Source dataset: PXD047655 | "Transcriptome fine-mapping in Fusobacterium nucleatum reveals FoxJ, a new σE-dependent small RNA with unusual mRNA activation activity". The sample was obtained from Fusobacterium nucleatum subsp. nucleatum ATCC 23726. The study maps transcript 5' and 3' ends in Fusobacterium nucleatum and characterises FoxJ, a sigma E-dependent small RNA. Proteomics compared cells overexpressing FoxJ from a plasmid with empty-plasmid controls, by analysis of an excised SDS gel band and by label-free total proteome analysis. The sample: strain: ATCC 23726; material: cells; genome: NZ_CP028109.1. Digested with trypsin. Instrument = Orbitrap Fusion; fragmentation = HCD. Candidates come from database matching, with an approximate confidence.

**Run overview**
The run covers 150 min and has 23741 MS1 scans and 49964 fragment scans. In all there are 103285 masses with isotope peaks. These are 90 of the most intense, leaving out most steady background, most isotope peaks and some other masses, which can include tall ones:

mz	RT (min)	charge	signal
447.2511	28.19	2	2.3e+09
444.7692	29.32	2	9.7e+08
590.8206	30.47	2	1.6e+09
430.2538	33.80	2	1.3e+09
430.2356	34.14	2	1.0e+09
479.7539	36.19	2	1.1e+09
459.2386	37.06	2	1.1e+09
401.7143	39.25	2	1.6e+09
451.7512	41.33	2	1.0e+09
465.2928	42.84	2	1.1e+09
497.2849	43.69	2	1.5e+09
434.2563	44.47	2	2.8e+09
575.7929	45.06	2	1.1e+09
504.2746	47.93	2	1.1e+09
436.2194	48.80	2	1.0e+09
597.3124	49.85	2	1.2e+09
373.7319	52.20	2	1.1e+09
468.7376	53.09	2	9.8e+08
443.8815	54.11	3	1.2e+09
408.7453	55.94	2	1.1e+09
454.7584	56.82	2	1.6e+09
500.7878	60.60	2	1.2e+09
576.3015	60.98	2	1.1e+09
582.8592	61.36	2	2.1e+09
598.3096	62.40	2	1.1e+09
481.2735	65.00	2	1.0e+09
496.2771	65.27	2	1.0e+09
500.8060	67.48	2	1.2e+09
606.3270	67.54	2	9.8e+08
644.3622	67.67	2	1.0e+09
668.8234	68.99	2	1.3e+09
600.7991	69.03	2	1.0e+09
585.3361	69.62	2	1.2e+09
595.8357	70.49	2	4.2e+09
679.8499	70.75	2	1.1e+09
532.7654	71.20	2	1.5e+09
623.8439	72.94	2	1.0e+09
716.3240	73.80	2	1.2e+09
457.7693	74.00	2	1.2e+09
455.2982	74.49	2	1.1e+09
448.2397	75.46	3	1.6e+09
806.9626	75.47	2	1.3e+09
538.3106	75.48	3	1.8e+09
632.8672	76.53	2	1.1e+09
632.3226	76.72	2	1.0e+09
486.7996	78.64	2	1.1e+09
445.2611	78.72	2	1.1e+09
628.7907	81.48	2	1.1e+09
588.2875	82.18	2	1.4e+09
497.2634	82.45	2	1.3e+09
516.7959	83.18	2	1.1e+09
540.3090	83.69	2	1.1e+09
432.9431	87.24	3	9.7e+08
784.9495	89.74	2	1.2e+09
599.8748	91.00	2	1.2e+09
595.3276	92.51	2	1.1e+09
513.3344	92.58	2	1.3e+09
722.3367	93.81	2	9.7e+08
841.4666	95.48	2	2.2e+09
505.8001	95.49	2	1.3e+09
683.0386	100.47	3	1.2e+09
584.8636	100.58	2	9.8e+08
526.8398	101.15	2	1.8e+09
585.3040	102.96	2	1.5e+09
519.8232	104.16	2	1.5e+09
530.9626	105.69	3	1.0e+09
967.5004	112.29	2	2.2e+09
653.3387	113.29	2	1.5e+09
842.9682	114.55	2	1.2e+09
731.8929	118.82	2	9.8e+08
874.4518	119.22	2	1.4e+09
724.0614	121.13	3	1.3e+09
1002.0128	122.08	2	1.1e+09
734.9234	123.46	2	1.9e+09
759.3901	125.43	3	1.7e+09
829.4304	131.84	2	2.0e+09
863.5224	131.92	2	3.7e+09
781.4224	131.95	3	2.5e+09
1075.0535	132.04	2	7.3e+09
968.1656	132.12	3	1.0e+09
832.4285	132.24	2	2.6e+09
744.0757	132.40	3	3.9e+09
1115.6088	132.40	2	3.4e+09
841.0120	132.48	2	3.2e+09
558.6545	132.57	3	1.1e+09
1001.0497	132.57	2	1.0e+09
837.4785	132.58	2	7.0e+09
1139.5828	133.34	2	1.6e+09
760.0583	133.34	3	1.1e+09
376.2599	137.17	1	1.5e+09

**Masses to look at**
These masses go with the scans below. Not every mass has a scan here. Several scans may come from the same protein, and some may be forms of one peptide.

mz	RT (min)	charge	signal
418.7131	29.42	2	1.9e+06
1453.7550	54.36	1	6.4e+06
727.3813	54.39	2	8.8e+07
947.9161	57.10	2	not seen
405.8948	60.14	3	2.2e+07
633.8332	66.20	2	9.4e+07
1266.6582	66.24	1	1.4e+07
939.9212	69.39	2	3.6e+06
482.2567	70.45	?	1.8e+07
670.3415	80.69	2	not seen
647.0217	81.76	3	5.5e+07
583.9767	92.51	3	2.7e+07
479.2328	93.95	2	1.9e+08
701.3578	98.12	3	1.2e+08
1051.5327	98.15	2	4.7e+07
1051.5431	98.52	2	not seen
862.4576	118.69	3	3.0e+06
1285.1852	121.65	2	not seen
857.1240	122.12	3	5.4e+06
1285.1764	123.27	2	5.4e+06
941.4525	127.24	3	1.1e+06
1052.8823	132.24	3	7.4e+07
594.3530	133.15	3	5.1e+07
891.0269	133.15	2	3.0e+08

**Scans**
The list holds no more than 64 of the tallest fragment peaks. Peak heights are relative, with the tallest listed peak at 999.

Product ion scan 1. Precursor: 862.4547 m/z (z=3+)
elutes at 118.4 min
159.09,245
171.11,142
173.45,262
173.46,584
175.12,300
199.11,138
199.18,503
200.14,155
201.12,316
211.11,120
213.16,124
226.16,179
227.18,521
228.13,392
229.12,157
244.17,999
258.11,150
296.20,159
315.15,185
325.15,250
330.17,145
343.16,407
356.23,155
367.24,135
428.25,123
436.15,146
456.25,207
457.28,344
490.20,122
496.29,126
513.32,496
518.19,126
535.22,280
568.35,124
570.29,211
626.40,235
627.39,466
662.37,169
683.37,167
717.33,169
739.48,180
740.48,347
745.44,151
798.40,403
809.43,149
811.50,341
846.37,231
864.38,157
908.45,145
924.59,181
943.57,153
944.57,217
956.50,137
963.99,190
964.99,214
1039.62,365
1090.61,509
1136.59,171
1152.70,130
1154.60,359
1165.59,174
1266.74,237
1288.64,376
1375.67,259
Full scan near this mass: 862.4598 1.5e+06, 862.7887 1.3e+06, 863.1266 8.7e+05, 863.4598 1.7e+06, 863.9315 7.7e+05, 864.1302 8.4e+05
Labelled peaks:
y(2)+ 244.17
y(7)+ 627.39
int(NVE) 343.16
int(GIG) 228.13
y(11)+ 1039.62
y(8)+ 740.48
y(5)+ 457.28
y(9)+ 811.50
b(5)+ 535.22
int(NVE-H2O) 325.15
y(13)+ 1266.74
b(8)-H2O+ 846.37
int(PTGSIN) 570.29
int(INLD) 456.25
y(10)+ 924.59
y(2)-H2O+ 226.16
b(8)+ 864.38
b(3)-CH4SO+ 258.11
b(4)+ 436.15
int(ESI) 330.17
y(12)+ 1152.70
b(5)-NH3+ 518.19
y(12)-NH3++ 568.35
int(SINL) 428.25
int(M(+15.99)NVE) 490.20
Putative IDs: {"SSM(+15.99)NVESIPTGSINLDIALGIGGVPK": "90%"}
Source protein: Protein RecA (recA, Q8RFY0)

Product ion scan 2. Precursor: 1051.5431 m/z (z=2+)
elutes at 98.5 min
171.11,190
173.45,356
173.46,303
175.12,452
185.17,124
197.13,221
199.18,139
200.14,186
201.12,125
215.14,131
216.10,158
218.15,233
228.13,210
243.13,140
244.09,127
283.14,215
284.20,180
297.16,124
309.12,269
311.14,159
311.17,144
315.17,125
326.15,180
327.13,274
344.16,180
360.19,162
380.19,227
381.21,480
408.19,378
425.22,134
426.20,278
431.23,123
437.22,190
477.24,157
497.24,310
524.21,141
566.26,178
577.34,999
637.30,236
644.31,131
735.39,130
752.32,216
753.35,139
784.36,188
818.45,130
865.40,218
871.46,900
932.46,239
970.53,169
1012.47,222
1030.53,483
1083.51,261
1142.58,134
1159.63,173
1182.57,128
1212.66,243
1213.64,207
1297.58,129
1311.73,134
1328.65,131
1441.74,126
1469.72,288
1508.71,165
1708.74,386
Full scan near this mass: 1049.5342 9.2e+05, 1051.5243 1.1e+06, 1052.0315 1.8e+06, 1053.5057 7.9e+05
Labelled peaks:
y(5)+ 577.34
y(3)+ 381.21
b(6)-NH3+ 497.24
b(5)-NH3+ 426.20
b(4)-NH3+ 327.13
y(2)+ 218.15
int(HALD) 437.22
y(2)-H2O+ 200.14
b(4)+ 344.16
b(4)-H2O+ 326.15
b(15)-NH3+ 1508.71
int(PVY) 360.19
int(GGT) 216.10
y(10)+ 1142.58
b(5)-H2O+ 425.22
b(7)-NH3+ 644.31
y(12)+ 1328.65
y(13)+ 1441.74
y(2)-NH3+ 201.12
int(GGTV) 315.17
int(PVYA) 431.23
Putative IDs: {"QGGTVAFIDAEHALDPVYAK": "90%"}
Source protein: Protein RecA (recA, Q8RFY0)

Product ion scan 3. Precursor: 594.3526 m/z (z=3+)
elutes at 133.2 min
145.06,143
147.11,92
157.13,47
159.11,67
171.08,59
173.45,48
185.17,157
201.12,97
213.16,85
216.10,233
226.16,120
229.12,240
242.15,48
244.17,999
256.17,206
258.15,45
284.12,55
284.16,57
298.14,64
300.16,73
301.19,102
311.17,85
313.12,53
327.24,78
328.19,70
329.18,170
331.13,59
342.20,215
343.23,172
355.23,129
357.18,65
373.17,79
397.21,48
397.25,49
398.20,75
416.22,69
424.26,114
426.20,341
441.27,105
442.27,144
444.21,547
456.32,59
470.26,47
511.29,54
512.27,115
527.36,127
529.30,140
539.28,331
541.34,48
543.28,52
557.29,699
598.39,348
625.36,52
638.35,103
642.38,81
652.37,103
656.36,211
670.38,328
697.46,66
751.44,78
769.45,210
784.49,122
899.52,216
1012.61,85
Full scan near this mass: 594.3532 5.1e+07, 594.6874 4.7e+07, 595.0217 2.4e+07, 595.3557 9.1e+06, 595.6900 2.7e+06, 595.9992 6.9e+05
Labelled peaks:
y(2)+ 244.17
b(6)+ 557.29
b(5)+ 444.21
y(6)+ 598.39
b(5)-H2O+ 426.20
b(6)-H2O+ 539.28
b(7)+ 670.38
int(ID) 229.12
b(3)+ 216.10
y(9)+ 899.52
int(IDL) 342.20
b(8)+ 769.45
int(AAL) 256.17
y(3)+ 343.23
b(4)+ 329.18
int(IV-CO) 185.17
b(2)+ 145.06
a(6)+ 529.30
int(VAAL) 355.23
y(5)+ 527.36
y(8)+ 784.49
y(2)-H2O+ 226.16
int(DLIV) 441.27
b(7)-H2O+ 652.37
a(4)+ 301.19
int(ID-CO) 201.12
y(1)+ 147.11
b(4)-H2O+ 311.17
y(10)+ 1012.61
int(IV) 213.16
a(7)+ 642.38
int(DSVA) 373.17
b(8)-H2O+ 751.44
int(AID) 300.16
int(VID) 328.19
a(5)+ 416.22
y(7)+ 697.46
int(GAID) 357.18
y(4)+ 456.32
int(GAI) 242.15
int(SVA) 258.15
Putative IDs: {"SGAIDLIVIDSVAALVPK": "99%"}
Source protein: Protein RecA (recA, Q8RFY0)

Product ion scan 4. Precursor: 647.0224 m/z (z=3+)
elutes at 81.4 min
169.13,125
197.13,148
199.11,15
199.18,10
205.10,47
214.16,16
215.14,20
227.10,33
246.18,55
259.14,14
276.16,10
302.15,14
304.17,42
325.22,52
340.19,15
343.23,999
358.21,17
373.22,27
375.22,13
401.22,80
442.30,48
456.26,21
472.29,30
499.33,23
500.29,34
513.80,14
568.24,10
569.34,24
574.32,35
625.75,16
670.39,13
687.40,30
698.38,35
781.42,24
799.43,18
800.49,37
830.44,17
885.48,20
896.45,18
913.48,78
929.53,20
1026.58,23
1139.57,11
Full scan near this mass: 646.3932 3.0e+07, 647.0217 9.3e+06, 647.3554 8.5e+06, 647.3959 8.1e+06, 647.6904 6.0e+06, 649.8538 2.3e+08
Labelled peaks:
b(8)+ 913.48
y(7)+ 800.49
b(6)+ 698.38
y(5)+ 574.32
y(6)+ 687.40
b(5)+ 569.34
b(7)-H2O+ 781.42
y(9)+ 1026.58
b(4)+ 456.26
y(8)+ 929.53
a(8)+ 885.48
b(8)-NH3+ 896.45
b(7)+ 799.43
y(9)++ 513.80
a(6)+ 670.39
y(3)+ 375.22
b(10)+ 1139.57
y(2)+ 276.16
Putative IDs: {"VRAELETNPELLAQVEK": "99%"}
Source protein: a variant or close relative of Protein RecA (recA, Q8RFY0)

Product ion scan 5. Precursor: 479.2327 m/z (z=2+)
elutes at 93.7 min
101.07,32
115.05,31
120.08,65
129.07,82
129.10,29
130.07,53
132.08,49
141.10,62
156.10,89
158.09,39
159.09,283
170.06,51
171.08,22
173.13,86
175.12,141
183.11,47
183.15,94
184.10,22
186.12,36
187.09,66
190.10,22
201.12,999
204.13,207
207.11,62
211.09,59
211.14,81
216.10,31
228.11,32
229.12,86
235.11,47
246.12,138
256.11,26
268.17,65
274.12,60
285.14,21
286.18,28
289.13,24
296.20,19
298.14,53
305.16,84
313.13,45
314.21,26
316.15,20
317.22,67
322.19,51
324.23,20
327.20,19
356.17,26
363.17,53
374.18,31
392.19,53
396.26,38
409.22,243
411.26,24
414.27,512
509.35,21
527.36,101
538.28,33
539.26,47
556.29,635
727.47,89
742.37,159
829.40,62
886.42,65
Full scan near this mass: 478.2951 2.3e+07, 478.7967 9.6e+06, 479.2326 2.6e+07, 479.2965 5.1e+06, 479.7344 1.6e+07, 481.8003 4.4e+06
Labelled peaks:
y(4)+ 556.29
imm(W) 159.09
y(3)+ 409.22
y(5)+ 742.37
y(1)+ 175.12
y(2)-NH3+ 305.16
b(2)+ 129.07
imm(F) 120.08
y(7)+ 886.42
y(6)+ 829.40
y(3)-NH3+ 392.19
y(5)-NH3++ 363.17
y(2)+ 322.19
y(4)-NH3+ 539.26
y(1)-NH3+ 158.09
y(4)-H2O+ 538.28
a(2)+ 101.07
b(3)+ 216.10
Putative IDs: {"AGSWFSFR": "99%"}
Source protein: Protein RecA (recA, Q8RFY0)
Probable second peptide in the scan: DISILPLGK [z=2] - y(2)+ 204.13, b(2)+ 229.12, b(3)+ 316.15, y(3)+ 317.22, y(4)+ 414.27, y(5)+ 527.36, y(7)+ 727.47

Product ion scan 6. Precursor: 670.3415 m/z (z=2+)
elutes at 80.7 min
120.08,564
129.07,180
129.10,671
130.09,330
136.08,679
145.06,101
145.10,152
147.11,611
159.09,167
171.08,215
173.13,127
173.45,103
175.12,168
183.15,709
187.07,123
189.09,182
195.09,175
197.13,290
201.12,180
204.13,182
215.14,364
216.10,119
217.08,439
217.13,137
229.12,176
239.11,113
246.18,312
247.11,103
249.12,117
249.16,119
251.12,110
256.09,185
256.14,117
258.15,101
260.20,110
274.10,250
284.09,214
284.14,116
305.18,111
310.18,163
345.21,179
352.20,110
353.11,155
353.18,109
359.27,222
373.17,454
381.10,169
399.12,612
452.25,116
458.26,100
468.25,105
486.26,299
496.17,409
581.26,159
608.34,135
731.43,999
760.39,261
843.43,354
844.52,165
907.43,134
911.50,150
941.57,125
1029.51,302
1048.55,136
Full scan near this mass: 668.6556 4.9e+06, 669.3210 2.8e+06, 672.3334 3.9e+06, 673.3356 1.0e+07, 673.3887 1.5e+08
Labelled peaks:
y(7)+ 731.43
y(1)-H2O+ 129.10
b(4)+ 399.12
y(1)+ 147.11
int(GSEV) 373.17
b(5)+ 496.17
y(1)-NH3+ 130.09
y(2)+ 246.18
int(GSE) 274.10
y(3)+ 359.27
b(3)+ 284.09
a(3)+ 256.09
b(4)-H2O+ 381.10
y(8)+ 844.52
y(9)+ 941.57
int(IGS) 258.15
Putative IDs: {"(-17.03)-QGDDPIGSEVIVK": "99%"}
Source protein: Protein RecA (recA, Q8RFY0)

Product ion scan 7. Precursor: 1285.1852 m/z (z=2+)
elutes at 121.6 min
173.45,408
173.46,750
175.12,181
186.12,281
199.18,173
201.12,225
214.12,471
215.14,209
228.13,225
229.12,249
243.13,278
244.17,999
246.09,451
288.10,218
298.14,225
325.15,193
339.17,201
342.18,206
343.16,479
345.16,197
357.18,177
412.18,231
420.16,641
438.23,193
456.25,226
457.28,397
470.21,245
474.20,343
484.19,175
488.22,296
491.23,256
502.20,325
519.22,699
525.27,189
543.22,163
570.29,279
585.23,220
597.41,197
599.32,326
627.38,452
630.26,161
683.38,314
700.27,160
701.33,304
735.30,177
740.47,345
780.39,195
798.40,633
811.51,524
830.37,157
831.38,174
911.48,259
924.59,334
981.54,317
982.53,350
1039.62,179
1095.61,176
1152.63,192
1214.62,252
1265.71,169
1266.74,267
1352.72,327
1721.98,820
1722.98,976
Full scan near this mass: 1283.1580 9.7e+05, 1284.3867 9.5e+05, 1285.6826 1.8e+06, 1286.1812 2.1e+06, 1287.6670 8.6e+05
Against scan 1, this peptide measures about 15.99 Da lighter. Recurring here: scan 1's y(2)+, y(5)+, y(7)+, y(8)+, y(9)+, y(10)+, y(11)+ and y(13)+. Moved by the same mass: scan 1's b(4)+ to 420.16, b(5)+ to 519.22.
Labelled peaks:
y(2)+ 244.17
y(18)+ M+1 1722.98
y(18)+ 1721.98
b(5)+ 519.22
b(4)+ 420.16
y(9)+ 811.51
int(NVE) 343.16
int(GGV) 214.12
y(7)+ 627.38
y(5)+ 457.28
y(8)+ 740.47
int(MNVE) 474.20
y(10)+ 924.59
b(5)-NH3+ 502.20
int(PTGSIN) 570.29
y(13)+ 1266.74
a(5)+ 491.23
int(INLD) 456.25
int(GIG) 228.13
b(3)-H2O+ 288.10
int(MNV) 345.16
int(NVE-H2O) 325.15
y(11)+ 1039.62
b(7)+ 735.30
b(6)-H2O+ 630.26
b(8)-H2O+ 830.37
Putative IDs: {"SSMNVESIPTGSINLDIALGIGGVPK": "90%"}
Source protein: Protein RecA (recA, Q8RFY0)

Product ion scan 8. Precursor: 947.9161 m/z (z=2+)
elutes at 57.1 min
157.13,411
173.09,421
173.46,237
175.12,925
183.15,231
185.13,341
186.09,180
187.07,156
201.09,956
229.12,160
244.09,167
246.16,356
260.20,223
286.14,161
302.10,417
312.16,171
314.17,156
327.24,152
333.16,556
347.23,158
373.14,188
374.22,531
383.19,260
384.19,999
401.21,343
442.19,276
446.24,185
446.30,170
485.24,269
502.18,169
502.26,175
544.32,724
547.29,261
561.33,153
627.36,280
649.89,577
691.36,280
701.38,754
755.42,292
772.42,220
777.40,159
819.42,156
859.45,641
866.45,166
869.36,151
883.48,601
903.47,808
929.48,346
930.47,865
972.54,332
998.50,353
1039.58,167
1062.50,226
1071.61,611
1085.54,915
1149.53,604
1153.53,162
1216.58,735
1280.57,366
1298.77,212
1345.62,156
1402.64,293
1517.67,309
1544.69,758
Labelled peaks:
b(2)+ 201.09
y(1)+ 175.12
y(10)-CH4SO+ 1085.54
y(11)-CH4SO+ 1216.58
y(5)+ 544.32
y(10)+ 1149.53
y(8)-CH4SO+ 883.48
y(3)+ 374.22
a(2)+ 173.09
int(DGE) 302.10
y(11)+ 1280.57
y(2)+ 246.16
y(9)-CH4SO+ 998.50
y(14)-CH4SO+ 1517.67
y(13)-CH4SO+ 1402.64
y(7)-CH4SO+ 755.42
y(6)+ 691.36
y(6)-CH4SO+ 627.36
y(9)+ 1062.50
int(IDG) 286.14
y(7)+ 819.42
b(3)+ 314.17
y(12)-CH4SO+ 1345.62
Putative IDs: {"AEIDGEMSDQQM(+15.99)GLQAR": "99%"}
Source protein: Protein RecA (recA, Q8RFY0)

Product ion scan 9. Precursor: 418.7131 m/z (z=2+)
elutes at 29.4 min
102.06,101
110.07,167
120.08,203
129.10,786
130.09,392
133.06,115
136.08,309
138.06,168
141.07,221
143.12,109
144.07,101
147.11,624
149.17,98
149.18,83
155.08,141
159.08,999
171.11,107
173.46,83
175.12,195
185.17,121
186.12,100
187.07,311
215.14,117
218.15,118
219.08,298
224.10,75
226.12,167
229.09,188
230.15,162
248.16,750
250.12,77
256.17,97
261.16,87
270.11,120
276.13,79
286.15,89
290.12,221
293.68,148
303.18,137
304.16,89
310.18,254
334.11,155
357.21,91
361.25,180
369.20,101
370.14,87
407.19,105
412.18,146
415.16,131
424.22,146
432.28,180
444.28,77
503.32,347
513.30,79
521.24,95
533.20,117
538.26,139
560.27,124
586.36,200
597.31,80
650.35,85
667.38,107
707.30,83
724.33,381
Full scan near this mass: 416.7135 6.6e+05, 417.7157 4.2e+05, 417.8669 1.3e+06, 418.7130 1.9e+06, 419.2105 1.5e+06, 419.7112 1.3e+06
Labelled peaks:
a(2)+ 159.08
y(1)-H2O+ 129.10
y(2)+ 248.16
y(1)+ 147.11
y(1)-NH3+ 130.09
y(5)+ 503.32
b(2)+ 187.07
int(AM(+15.99)A) 290.12
y(6)-CH4SO+ 586.36
y(4)+ 432.28
y(3)+ 361.25
y(2)-H2O+ 230.15
b(3)+ 334.11
b(5)-CH4SO+ 412.18
b(3)-CH4SO+ 270.11
int(AAI) 256.17
int(AAIT) 357.21
y(6)+ 650.35
Putative IDs: {"DAM(+15.99)AAITK": "99%"}
Source protein: Protein RecA (recA, Q8RFY0)

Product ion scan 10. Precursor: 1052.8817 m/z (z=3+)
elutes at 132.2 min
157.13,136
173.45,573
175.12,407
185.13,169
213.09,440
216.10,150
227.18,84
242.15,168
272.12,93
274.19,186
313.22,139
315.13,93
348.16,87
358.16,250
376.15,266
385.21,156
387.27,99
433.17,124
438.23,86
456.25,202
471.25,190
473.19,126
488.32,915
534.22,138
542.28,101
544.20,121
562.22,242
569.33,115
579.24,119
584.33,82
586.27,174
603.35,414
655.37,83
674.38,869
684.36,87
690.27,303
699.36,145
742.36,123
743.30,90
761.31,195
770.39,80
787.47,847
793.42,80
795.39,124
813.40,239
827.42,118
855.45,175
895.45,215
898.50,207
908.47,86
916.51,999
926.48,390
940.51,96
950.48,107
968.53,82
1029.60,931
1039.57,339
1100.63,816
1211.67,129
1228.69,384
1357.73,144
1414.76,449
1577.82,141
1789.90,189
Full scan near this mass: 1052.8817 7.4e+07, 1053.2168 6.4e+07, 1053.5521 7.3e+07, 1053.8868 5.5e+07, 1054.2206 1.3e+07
Labelled peaks:
y(8)+ 916.51
y(9)+ 1029.60
y(4)+ 488.32
y(6)+ 674.38
y(7)+ 787.47
y(10)+ 1100.63
y(13)+ 1414.76
int(PD) 213.09
y(5)+ 603.35
y(1)+ 175.12
b(9)+ 926.48
y(11)+ 1228.69
b(10)+ 1039.57
int(PDYGEQ) 690.27
int(PDY) 376.15
int(IDE) 358.16
int(PDYGE) 562.22
b(8)+ 813.40
y(16)++ 895.45
y(8)-H2O+ 898.50
b(5)+ 456.25
int(IDEL) 471.25
y(16)+ 1789.90
y(2)+ 274.19
b(2)+ 185.13
b(3)+ 242.15
int(LGVD) 385.21
int(SQ) 216.10
y(12)+ 1357.73
y(14)+ 1577.82
a(2)+ 157.13
y(11)-NH3+ 1211.67
int(DIDE) 473.19
b(8)-H2O+ 795.39
int(PDYG) 433.17
b(6)+ 569.33
y(17)-H2O++ 950.48
y(3)+ 387.27
int(GEQ) 315.13
int(GVD) 272.12
b(7)+ 684.36
b(5)-H2O+ 438.23
b(9)-H2O+ 908.47
int(LL) 227.18
Putative IDs: {"ALGVDIDELLISQPDYGEQALEIADTLVR": "99%"}
Source protein: Protein RecA (recA, Q8RFY0)

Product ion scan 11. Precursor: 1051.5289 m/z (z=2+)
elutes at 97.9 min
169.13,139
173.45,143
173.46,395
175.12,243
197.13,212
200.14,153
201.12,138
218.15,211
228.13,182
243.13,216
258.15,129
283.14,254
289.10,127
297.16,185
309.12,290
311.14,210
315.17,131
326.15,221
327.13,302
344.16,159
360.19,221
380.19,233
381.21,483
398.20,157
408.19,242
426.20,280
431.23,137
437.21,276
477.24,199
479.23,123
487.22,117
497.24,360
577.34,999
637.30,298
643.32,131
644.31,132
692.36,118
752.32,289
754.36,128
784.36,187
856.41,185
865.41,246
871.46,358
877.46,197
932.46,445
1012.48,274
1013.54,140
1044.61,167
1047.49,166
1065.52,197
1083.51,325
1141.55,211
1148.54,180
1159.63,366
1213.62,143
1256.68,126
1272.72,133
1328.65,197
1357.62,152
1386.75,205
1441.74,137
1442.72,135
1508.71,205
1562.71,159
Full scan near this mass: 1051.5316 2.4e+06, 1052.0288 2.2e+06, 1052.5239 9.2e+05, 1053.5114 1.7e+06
The same precursor as scan 2. The peaks in common include that scan's b(4)+, y(2)+, y(3)+, y(5)+, y(12)+ and y(13)+.
Labelled peaks:
y(5)+ 577.34
y(3)+ 381.21
b(6)-NH3+ 497.24
b(4)-NH3+ 327.13
b(5)-NH3+ 426.20
int(HALD) 437.21
b(4)-H2O+ 326.15
int(PVY) 360.19
y(2)+ 218.15
b(15)-NH3+ 1508.71
y(12)+ 1328.65
b(4)+ 344.16
y(2)-H2O+ 200.14
y(11)+ 1213.62
y(9)+ 1013.54
y(2)-NH3+ 201.12
y(13)+ 1441.74
int(PVYA) 431.23
b(7)-NH3+ 644.31
b(7)-H2O+ 643.32
int(GGTV) 315.17
int(GTV) 258.15
b(15)-H2O++ 754.36
y(6)+ 692.36
Putative IDs: {"QGGTVAFIDAEHALDPVYAK": "90%"}
Source protein: Protein RecA (recA, Q8RFY0)

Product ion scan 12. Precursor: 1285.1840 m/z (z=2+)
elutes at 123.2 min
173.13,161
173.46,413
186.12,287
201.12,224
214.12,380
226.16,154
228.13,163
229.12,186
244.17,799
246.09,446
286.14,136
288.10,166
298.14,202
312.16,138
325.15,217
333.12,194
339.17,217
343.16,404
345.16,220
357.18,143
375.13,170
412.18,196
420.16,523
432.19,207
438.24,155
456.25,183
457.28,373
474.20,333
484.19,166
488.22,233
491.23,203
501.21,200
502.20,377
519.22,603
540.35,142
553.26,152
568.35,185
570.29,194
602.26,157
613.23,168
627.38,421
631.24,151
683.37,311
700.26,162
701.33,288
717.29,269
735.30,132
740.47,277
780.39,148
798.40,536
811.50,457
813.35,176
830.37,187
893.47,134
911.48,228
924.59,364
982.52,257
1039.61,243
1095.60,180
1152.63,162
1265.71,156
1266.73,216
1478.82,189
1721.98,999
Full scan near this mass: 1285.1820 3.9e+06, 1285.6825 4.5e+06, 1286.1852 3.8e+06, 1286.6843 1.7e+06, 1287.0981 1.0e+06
The same precursor as scan 7, but 2 min later. Shared peaks include scan 7's y(2)+, y(5)+, y(7)+, y(8)+, y(9)+, y(10)+, y(11)+ and y(18)+.
Labelled peaks:
y(18)+ 1721.98
y(2)+ 244.17
b(5)+ 519.22
b(4)+ 420.16
y(9)+ 811.50
int(MN) 246.09
y(7)+ 627.38
int(NVE) 343.16
int(NV) 214.12
b(5)-NH3+ 502.20
y(5)+ 457.28
y(10)+ 924.59
int(MNVE) 474.20
int(NV-CO) 186.12
y(8)+ 740.47
b(7)-H2O+ 717.29
y(11)+ 1039.61
int(SI) 201.12
int(MNV) 345.16
int(NVE-H2O) 325.15
int(SMNV) 432.19
a(5)+ 491.23
b(5)-H2O+ 501.21
int(PTGSIN) 570.29
int(SMN) 333.12
b(8)-H2O+ 830.37
int(VE) 229.12
int(INLD) 456.25
b(3)-H2O+ 288.10
int(IN) 228.13
int(SI-CO) 173.13
y(2)-H2O+ 226.16
b(6)-NH3+ 631.24
b(7)+ 735.30
Putative IDs: {"SSMNVESIPTGSINLDIALGIGGVPK": "90%"}
Source protein: Protein RecA (recA, Q8RFY0)

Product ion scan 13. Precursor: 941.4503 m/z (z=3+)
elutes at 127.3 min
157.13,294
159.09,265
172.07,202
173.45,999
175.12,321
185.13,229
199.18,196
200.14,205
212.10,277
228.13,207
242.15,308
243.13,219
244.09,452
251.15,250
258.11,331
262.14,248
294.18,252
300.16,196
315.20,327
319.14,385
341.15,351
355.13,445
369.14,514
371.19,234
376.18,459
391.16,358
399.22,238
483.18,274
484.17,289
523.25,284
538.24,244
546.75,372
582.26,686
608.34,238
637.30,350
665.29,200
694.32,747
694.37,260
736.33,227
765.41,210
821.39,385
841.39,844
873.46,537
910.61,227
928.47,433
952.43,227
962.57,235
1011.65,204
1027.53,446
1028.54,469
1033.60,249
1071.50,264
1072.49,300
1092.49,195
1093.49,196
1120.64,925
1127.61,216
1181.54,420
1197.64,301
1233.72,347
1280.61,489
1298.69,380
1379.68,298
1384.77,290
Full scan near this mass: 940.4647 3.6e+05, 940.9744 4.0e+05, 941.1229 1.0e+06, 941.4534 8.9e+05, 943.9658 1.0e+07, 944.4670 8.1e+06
Labelled peaks: none made
Putative IDs: unassigned
Several fragments fit a peptide of similar m/z: EENEFLSALQINSIFK [z=2] - y(2)+ 294.18, y(5)+ 608.34, y(8)+ 962.57, y(9)+ 1033.60, y(10)+ 1120.64, y(11)+ 1233.72

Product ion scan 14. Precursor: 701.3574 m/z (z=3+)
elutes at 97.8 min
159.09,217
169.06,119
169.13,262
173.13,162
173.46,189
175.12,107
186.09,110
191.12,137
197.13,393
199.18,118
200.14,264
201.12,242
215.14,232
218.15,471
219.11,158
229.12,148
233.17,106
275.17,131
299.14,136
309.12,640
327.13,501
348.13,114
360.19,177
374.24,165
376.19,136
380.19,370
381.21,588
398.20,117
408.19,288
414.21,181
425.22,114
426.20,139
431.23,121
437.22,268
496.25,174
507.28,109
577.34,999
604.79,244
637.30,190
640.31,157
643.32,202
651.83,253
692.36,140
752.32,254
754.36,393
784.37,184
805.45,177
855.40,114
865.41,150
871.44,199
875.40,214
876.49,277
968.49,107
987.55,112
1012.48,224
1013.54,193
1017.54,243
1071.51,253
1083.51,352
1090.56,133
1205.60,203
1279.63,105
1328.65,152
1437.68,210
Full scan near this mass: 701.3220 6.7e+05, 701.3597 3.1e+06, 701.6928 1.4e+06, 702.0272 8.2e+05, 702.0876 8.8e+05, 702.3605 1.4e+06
Same neutral mass as scan 11, in a different charge state and at about the same time. Shared peaks include that scan's y(2)+, y(3)+, y(5)+, y(6)+, y(9)+ and y(12)+.
Labelled peaks:
y(5)+ 577.34
y(3)+ 381.21
b(4)-NH3+ 327.13
y(2)+ 218.15
b(15)-H2O++ 754.36
int(PV) 197.13
y(8)+ 876.49
int(HALD) 437.22
y(2)-H2O+ 200.14
int(PV-CO) 169.13
b(11)-H2O+ 1071.51
b(12)-H2O++ 604.79
y(2)-NH3+ 201.12
b(7)-H2O+ 643.32
b(9)-H2O+ 871.44
y(9)+ 1013.54
int(PVY) 360.19
y(7)+ 805.45
b(6)-H2O+ 496.25
int(AF) 219.11
b(13)-H2O++ 640.31
y(12)+ 1328.65
int(ID) 229.12
y(6)+ 692.36
b(5)-NH3+ 426.20
int(AF-CO) 191.12
int(FID) 376.19
int(PVYA) 431.23
b(2)-NH3+ 169.06
b(5)-H2O+ 425.22
b(2)+ 186.09
y(9)++ 507.28
Putative IDs: {"QGGTVAFIDAEHALDPVYAK": "90%"}
Source protein: Protein RecA (recA, Q8RFY0)

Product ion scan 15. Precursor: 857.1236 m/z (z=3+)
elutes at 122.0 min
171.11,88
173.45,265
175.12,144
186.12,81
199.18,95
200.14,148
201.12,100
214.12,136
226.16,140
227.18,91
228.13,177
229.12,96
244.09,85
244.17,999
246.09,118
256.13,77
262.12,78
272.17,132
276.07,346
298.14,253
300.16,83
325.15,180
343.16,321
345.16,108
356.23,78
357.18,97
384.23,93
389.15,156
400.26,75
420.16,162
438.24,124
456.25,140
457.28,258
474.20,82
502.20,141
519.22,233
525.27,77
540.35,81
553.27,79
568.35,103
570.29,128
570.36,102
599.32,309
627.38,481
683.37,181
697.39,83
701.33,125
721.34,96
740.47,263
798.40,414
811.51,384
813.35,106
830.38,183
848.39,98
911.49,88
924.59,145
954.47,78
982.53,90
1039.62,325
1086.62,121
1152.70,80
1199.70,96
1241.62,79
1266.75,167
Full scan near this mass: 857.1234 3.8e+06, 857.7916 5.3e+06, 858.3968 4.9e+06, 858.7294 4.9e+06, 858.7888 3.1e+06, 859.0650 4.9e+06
The same neutral mass as scan 12, at another charge. The peaks in common include scan 12's b(5)+, y(2)+, y(5)+, y(7)+, y(8)+, y(9)+, y(10)+ and y(11)+.
Labelled peaks:
y(2)+ 244.17
y(7)+ 627.38
y(9)+ 811.51
y(11)+ 1039.62
int(NVE) 343.16
y(8)+ 740.47
y(5)+ 457.28
b(5)+ 519.22
b(8)-H2O+ 830.38
int(NVE-H2O) 325.15
int(GIG) 228.13
y(13)+ 1266.75
b(4)+ 420.16
y(10)+ 924.59
b(5)-NH3+ 502.20
int(INLD) 456.25
y(2)-H2O+ 226.16
int(GGV) 214.12
int(PTGSIN) 570.29
int(MNV) 345.16
y(12)-NH3++ 568.35
y(6)+ 570.36
b(8)+ 848.39
int(DIA) 300.16
int(MNVE) 474.20
y(12)+ 1152.70
int(PTG) 256.13
y(4)+ 400.26
Putative IDs: {"SSMNVESIPTGSINLDIALGIGGVPK": "99%"}
Source protein: Protein RecA (recA, Q8RFY0)
Probable second peptide in the scan: GDALISSLGMYVDTLR [z=2] - y(1)+ 175.12, b(3)+ 244.09, b(4)+ 357.18, y(8)+ 954.47, y(11)+ 1241.62

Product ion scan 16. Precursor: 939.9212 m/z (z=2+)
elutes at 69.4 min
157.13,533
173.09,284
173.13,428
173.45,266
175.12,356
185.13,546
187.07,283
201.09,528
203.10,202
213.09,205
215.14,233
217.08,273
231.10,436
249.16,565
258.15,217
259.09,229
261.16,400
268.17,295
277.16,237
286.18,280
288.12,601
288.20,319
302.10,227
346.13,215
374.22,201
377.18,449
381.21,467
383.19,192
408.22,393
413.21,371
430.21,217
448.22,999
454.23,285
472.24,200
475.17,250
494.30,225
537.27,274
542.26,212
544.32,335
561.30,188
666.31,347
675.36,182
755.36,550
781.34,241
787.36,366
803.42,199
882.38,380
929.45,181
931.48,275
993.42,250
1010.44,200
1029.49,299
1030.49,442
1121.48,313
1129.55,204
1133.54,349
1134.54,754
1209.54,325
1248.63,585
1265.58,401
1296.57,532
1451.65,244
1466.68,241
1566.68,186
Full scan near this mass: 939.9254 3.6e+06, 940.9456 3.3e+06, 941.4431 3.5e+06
Relative to scan 8, this peptide measures about 15.99 Da lighter. The peaks in common include that scan's b(2)+, y(1)+, y(3)+ and y(5)+. Shifted by that mass: scan 8's y(6)+ to 675.36, y(7)+ to 803.42, y(10)+ to 1133.54.
Labelled peaks:
b(2)+ 201.09
y(1)+ 175.12
y(10)+ 1133.54
y(5)+ 544.32
y(9)-NH3+ 1029.49
a(2)+ 173.09
a(3)+ 286.18
y(8)+ 931.48
y(3)+ 374.22
y(7)+ 803.42
y(6)+ 675.36
Putative IDs: {"AEIDGEMSDQQMGLQAR": "99%"}
Source protein: Protein RecA (recA, Q8RFY0)

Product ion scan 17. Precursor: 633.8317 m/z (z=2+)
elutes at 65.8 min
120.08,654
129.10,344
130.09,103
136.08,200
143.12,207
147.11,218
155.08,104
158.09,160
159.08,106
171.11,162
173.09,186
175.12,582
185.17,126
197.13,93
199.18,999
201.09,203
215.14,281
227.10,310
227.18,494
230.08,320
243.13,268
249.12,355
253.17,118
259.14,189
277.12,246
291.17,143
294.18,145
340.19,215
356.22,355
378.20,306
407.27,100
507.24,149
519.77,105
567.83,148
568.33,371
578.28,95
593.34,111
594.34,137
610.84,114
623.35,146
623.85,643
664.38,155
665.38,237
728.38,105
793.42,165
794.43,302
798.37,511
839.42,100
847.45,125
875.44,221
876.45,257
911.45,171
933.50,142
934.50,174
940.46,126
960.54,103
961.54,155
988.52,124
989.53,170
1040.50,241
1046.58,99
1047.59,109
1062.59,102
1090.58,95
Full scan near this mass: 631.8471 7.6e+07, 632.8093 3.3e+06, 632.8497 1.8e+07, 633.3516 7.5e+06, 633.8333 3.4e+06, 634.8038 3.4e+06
Labelled peaks:
a(2)+ 199.18
y(8)+ 798.37
b(2)+ 227.18
b(3)+ 356.22
y(1)-H2O+ 129.10
y(4)+ 378.20
y(10)+ 1040.50
y(1)+ 147.11
imm(Y) 136.08
y(9)+ 911.45
y(5)+ 507.24
y(3)+ 291.17
y(1)-NH3+ 130.09
y(6)+ 578.28
Putative IDs: {"IIEIYGAESSGK": "99%"}
Source protein: Protein RecA (recA, Q8RFY0)

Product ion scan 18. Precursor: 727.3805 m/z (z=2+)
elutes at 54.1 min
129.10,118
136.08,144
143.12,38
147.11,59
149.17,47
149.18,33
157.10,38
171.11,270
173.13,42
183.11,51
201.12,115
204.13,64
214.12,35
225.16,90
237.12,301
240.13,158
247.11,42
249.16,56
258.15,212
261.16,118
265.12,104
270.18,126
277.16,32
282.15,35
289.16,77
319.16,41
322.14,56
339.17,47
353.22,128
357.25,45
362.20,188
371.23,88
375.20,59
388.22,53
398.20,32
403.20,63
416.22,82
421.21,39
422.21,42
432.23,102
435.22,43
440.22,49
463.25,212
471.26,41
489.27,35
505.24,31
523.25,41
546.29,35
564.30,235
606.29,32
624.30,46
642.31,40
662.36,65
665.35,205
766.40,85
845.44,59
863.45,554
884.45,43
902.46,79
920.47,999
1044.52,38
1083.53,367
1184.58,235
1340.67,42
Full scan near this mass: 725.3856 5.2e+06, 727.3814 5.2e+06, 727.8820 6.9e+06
Labelled peaks:
y(10)+ 920.47
y(9)+ 863.45
y(11)+ 1083.53
int(TY-CO) 237.12
b(2)+ 171.11
y(12)+ 1184.58
y(6)+ 564.30
int(GVT) 258.15
y(5)+ 463.25
y(7)+ 665.35
y(4)+ 362.20
int(GVT-H2O) 240.13
imm(Y) 136.08
b(4)-H2O+ 353.22
b(3)+ 270.18
y(1)-H2O+ 129.10
y(3)+ 261.16
int(VT) 201.12
int(TY) 265.12
y(9)++ 432.23
b(4)+ 371.23
y(8)+ 766.40
y(10)-H2O+ 902.46
y(2)+ 204.13
y(9)-H2O+ 845.44
y(1)+ 147.11
int(TYG) 322.14
int(VT-H2O) 183.11
int(VT-CO) 173.13
int(TY-H2O) 247.11
y(14)+ 1340.67
int(GVTY) 421.21
a(2)+ 143.12
int(GV) 157.10
y(6)-H2O+ 546.29
Putative IDs: {"IGVTYGPTTTTTGGK": "99%"}
Source protein: Protein RecA (recA, Q8RFY0)

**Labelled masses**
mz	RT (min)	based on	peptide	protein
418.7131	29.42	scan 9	DAM(+15.99)AAITK	recA
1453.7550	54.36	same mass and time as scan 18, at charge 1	IGVTYGPTTTTTGGK	recA
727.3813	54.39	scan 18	IGVTYGPTTTTTGGK	recA
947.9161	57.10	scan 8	AEIDGEMSDQQM(+15.99)GLQAR	recA
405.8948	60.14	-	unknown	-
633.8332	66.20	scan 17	IIEIYGAESSGK	recA
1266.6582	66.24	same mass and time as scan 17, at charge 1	IIEIYGAESSGK	recA
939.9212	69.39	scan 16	AEIDGEMSDQQMGLQAR	recA
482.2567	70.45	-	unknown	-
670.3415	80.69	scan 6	(-17.03)-QGDDPIGSEVIVK	recA
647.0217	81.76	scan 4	VRAELETNPELLAQVEK	a variant or close relative of recA
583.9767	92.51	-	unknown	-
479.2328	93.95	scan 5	AGSWFSFR	recA
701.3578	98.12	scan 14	QGGTVAFIDAEHALDPVYAK	recA
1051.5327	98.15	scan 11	QGGTVAFIDAEHALDPVYAK	recA
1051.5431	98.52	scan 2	QGGTVAFIDAEHALDPVYAK	recA
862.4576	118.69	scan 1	SSM(+15.99)NVESIPTGSINLDIALGIGGVPK	recA
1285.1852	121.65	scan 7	SSMNVESIPTGSINLDIALGIGGVPK	recA
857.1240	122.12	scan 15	SSMNVESIPTGSINLDIALGIGGVPK	recA
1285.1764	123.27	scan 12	SSMNVESIPTGSINLDIALGIGGVPK	recA
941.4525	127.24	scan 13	unknown	-
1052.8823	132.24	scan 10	ALGVDIDELLISQPDYGEQALEIADTLVR	recA
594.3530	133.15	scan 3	SGAIDLIVIDSVAALVPK	recA
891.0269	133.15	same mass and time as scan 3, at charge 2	SGAIDLIVIDSVAALVPK	recA

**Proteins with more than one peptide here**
- Scans 1, 2, 3, 4, 5, 6, 7, 8, 9, 10, 11, 12, 14, 15, 16, 17 and 18: 11 peptides of Protein RecA (recA, Q8RFY0) or of its close relatives.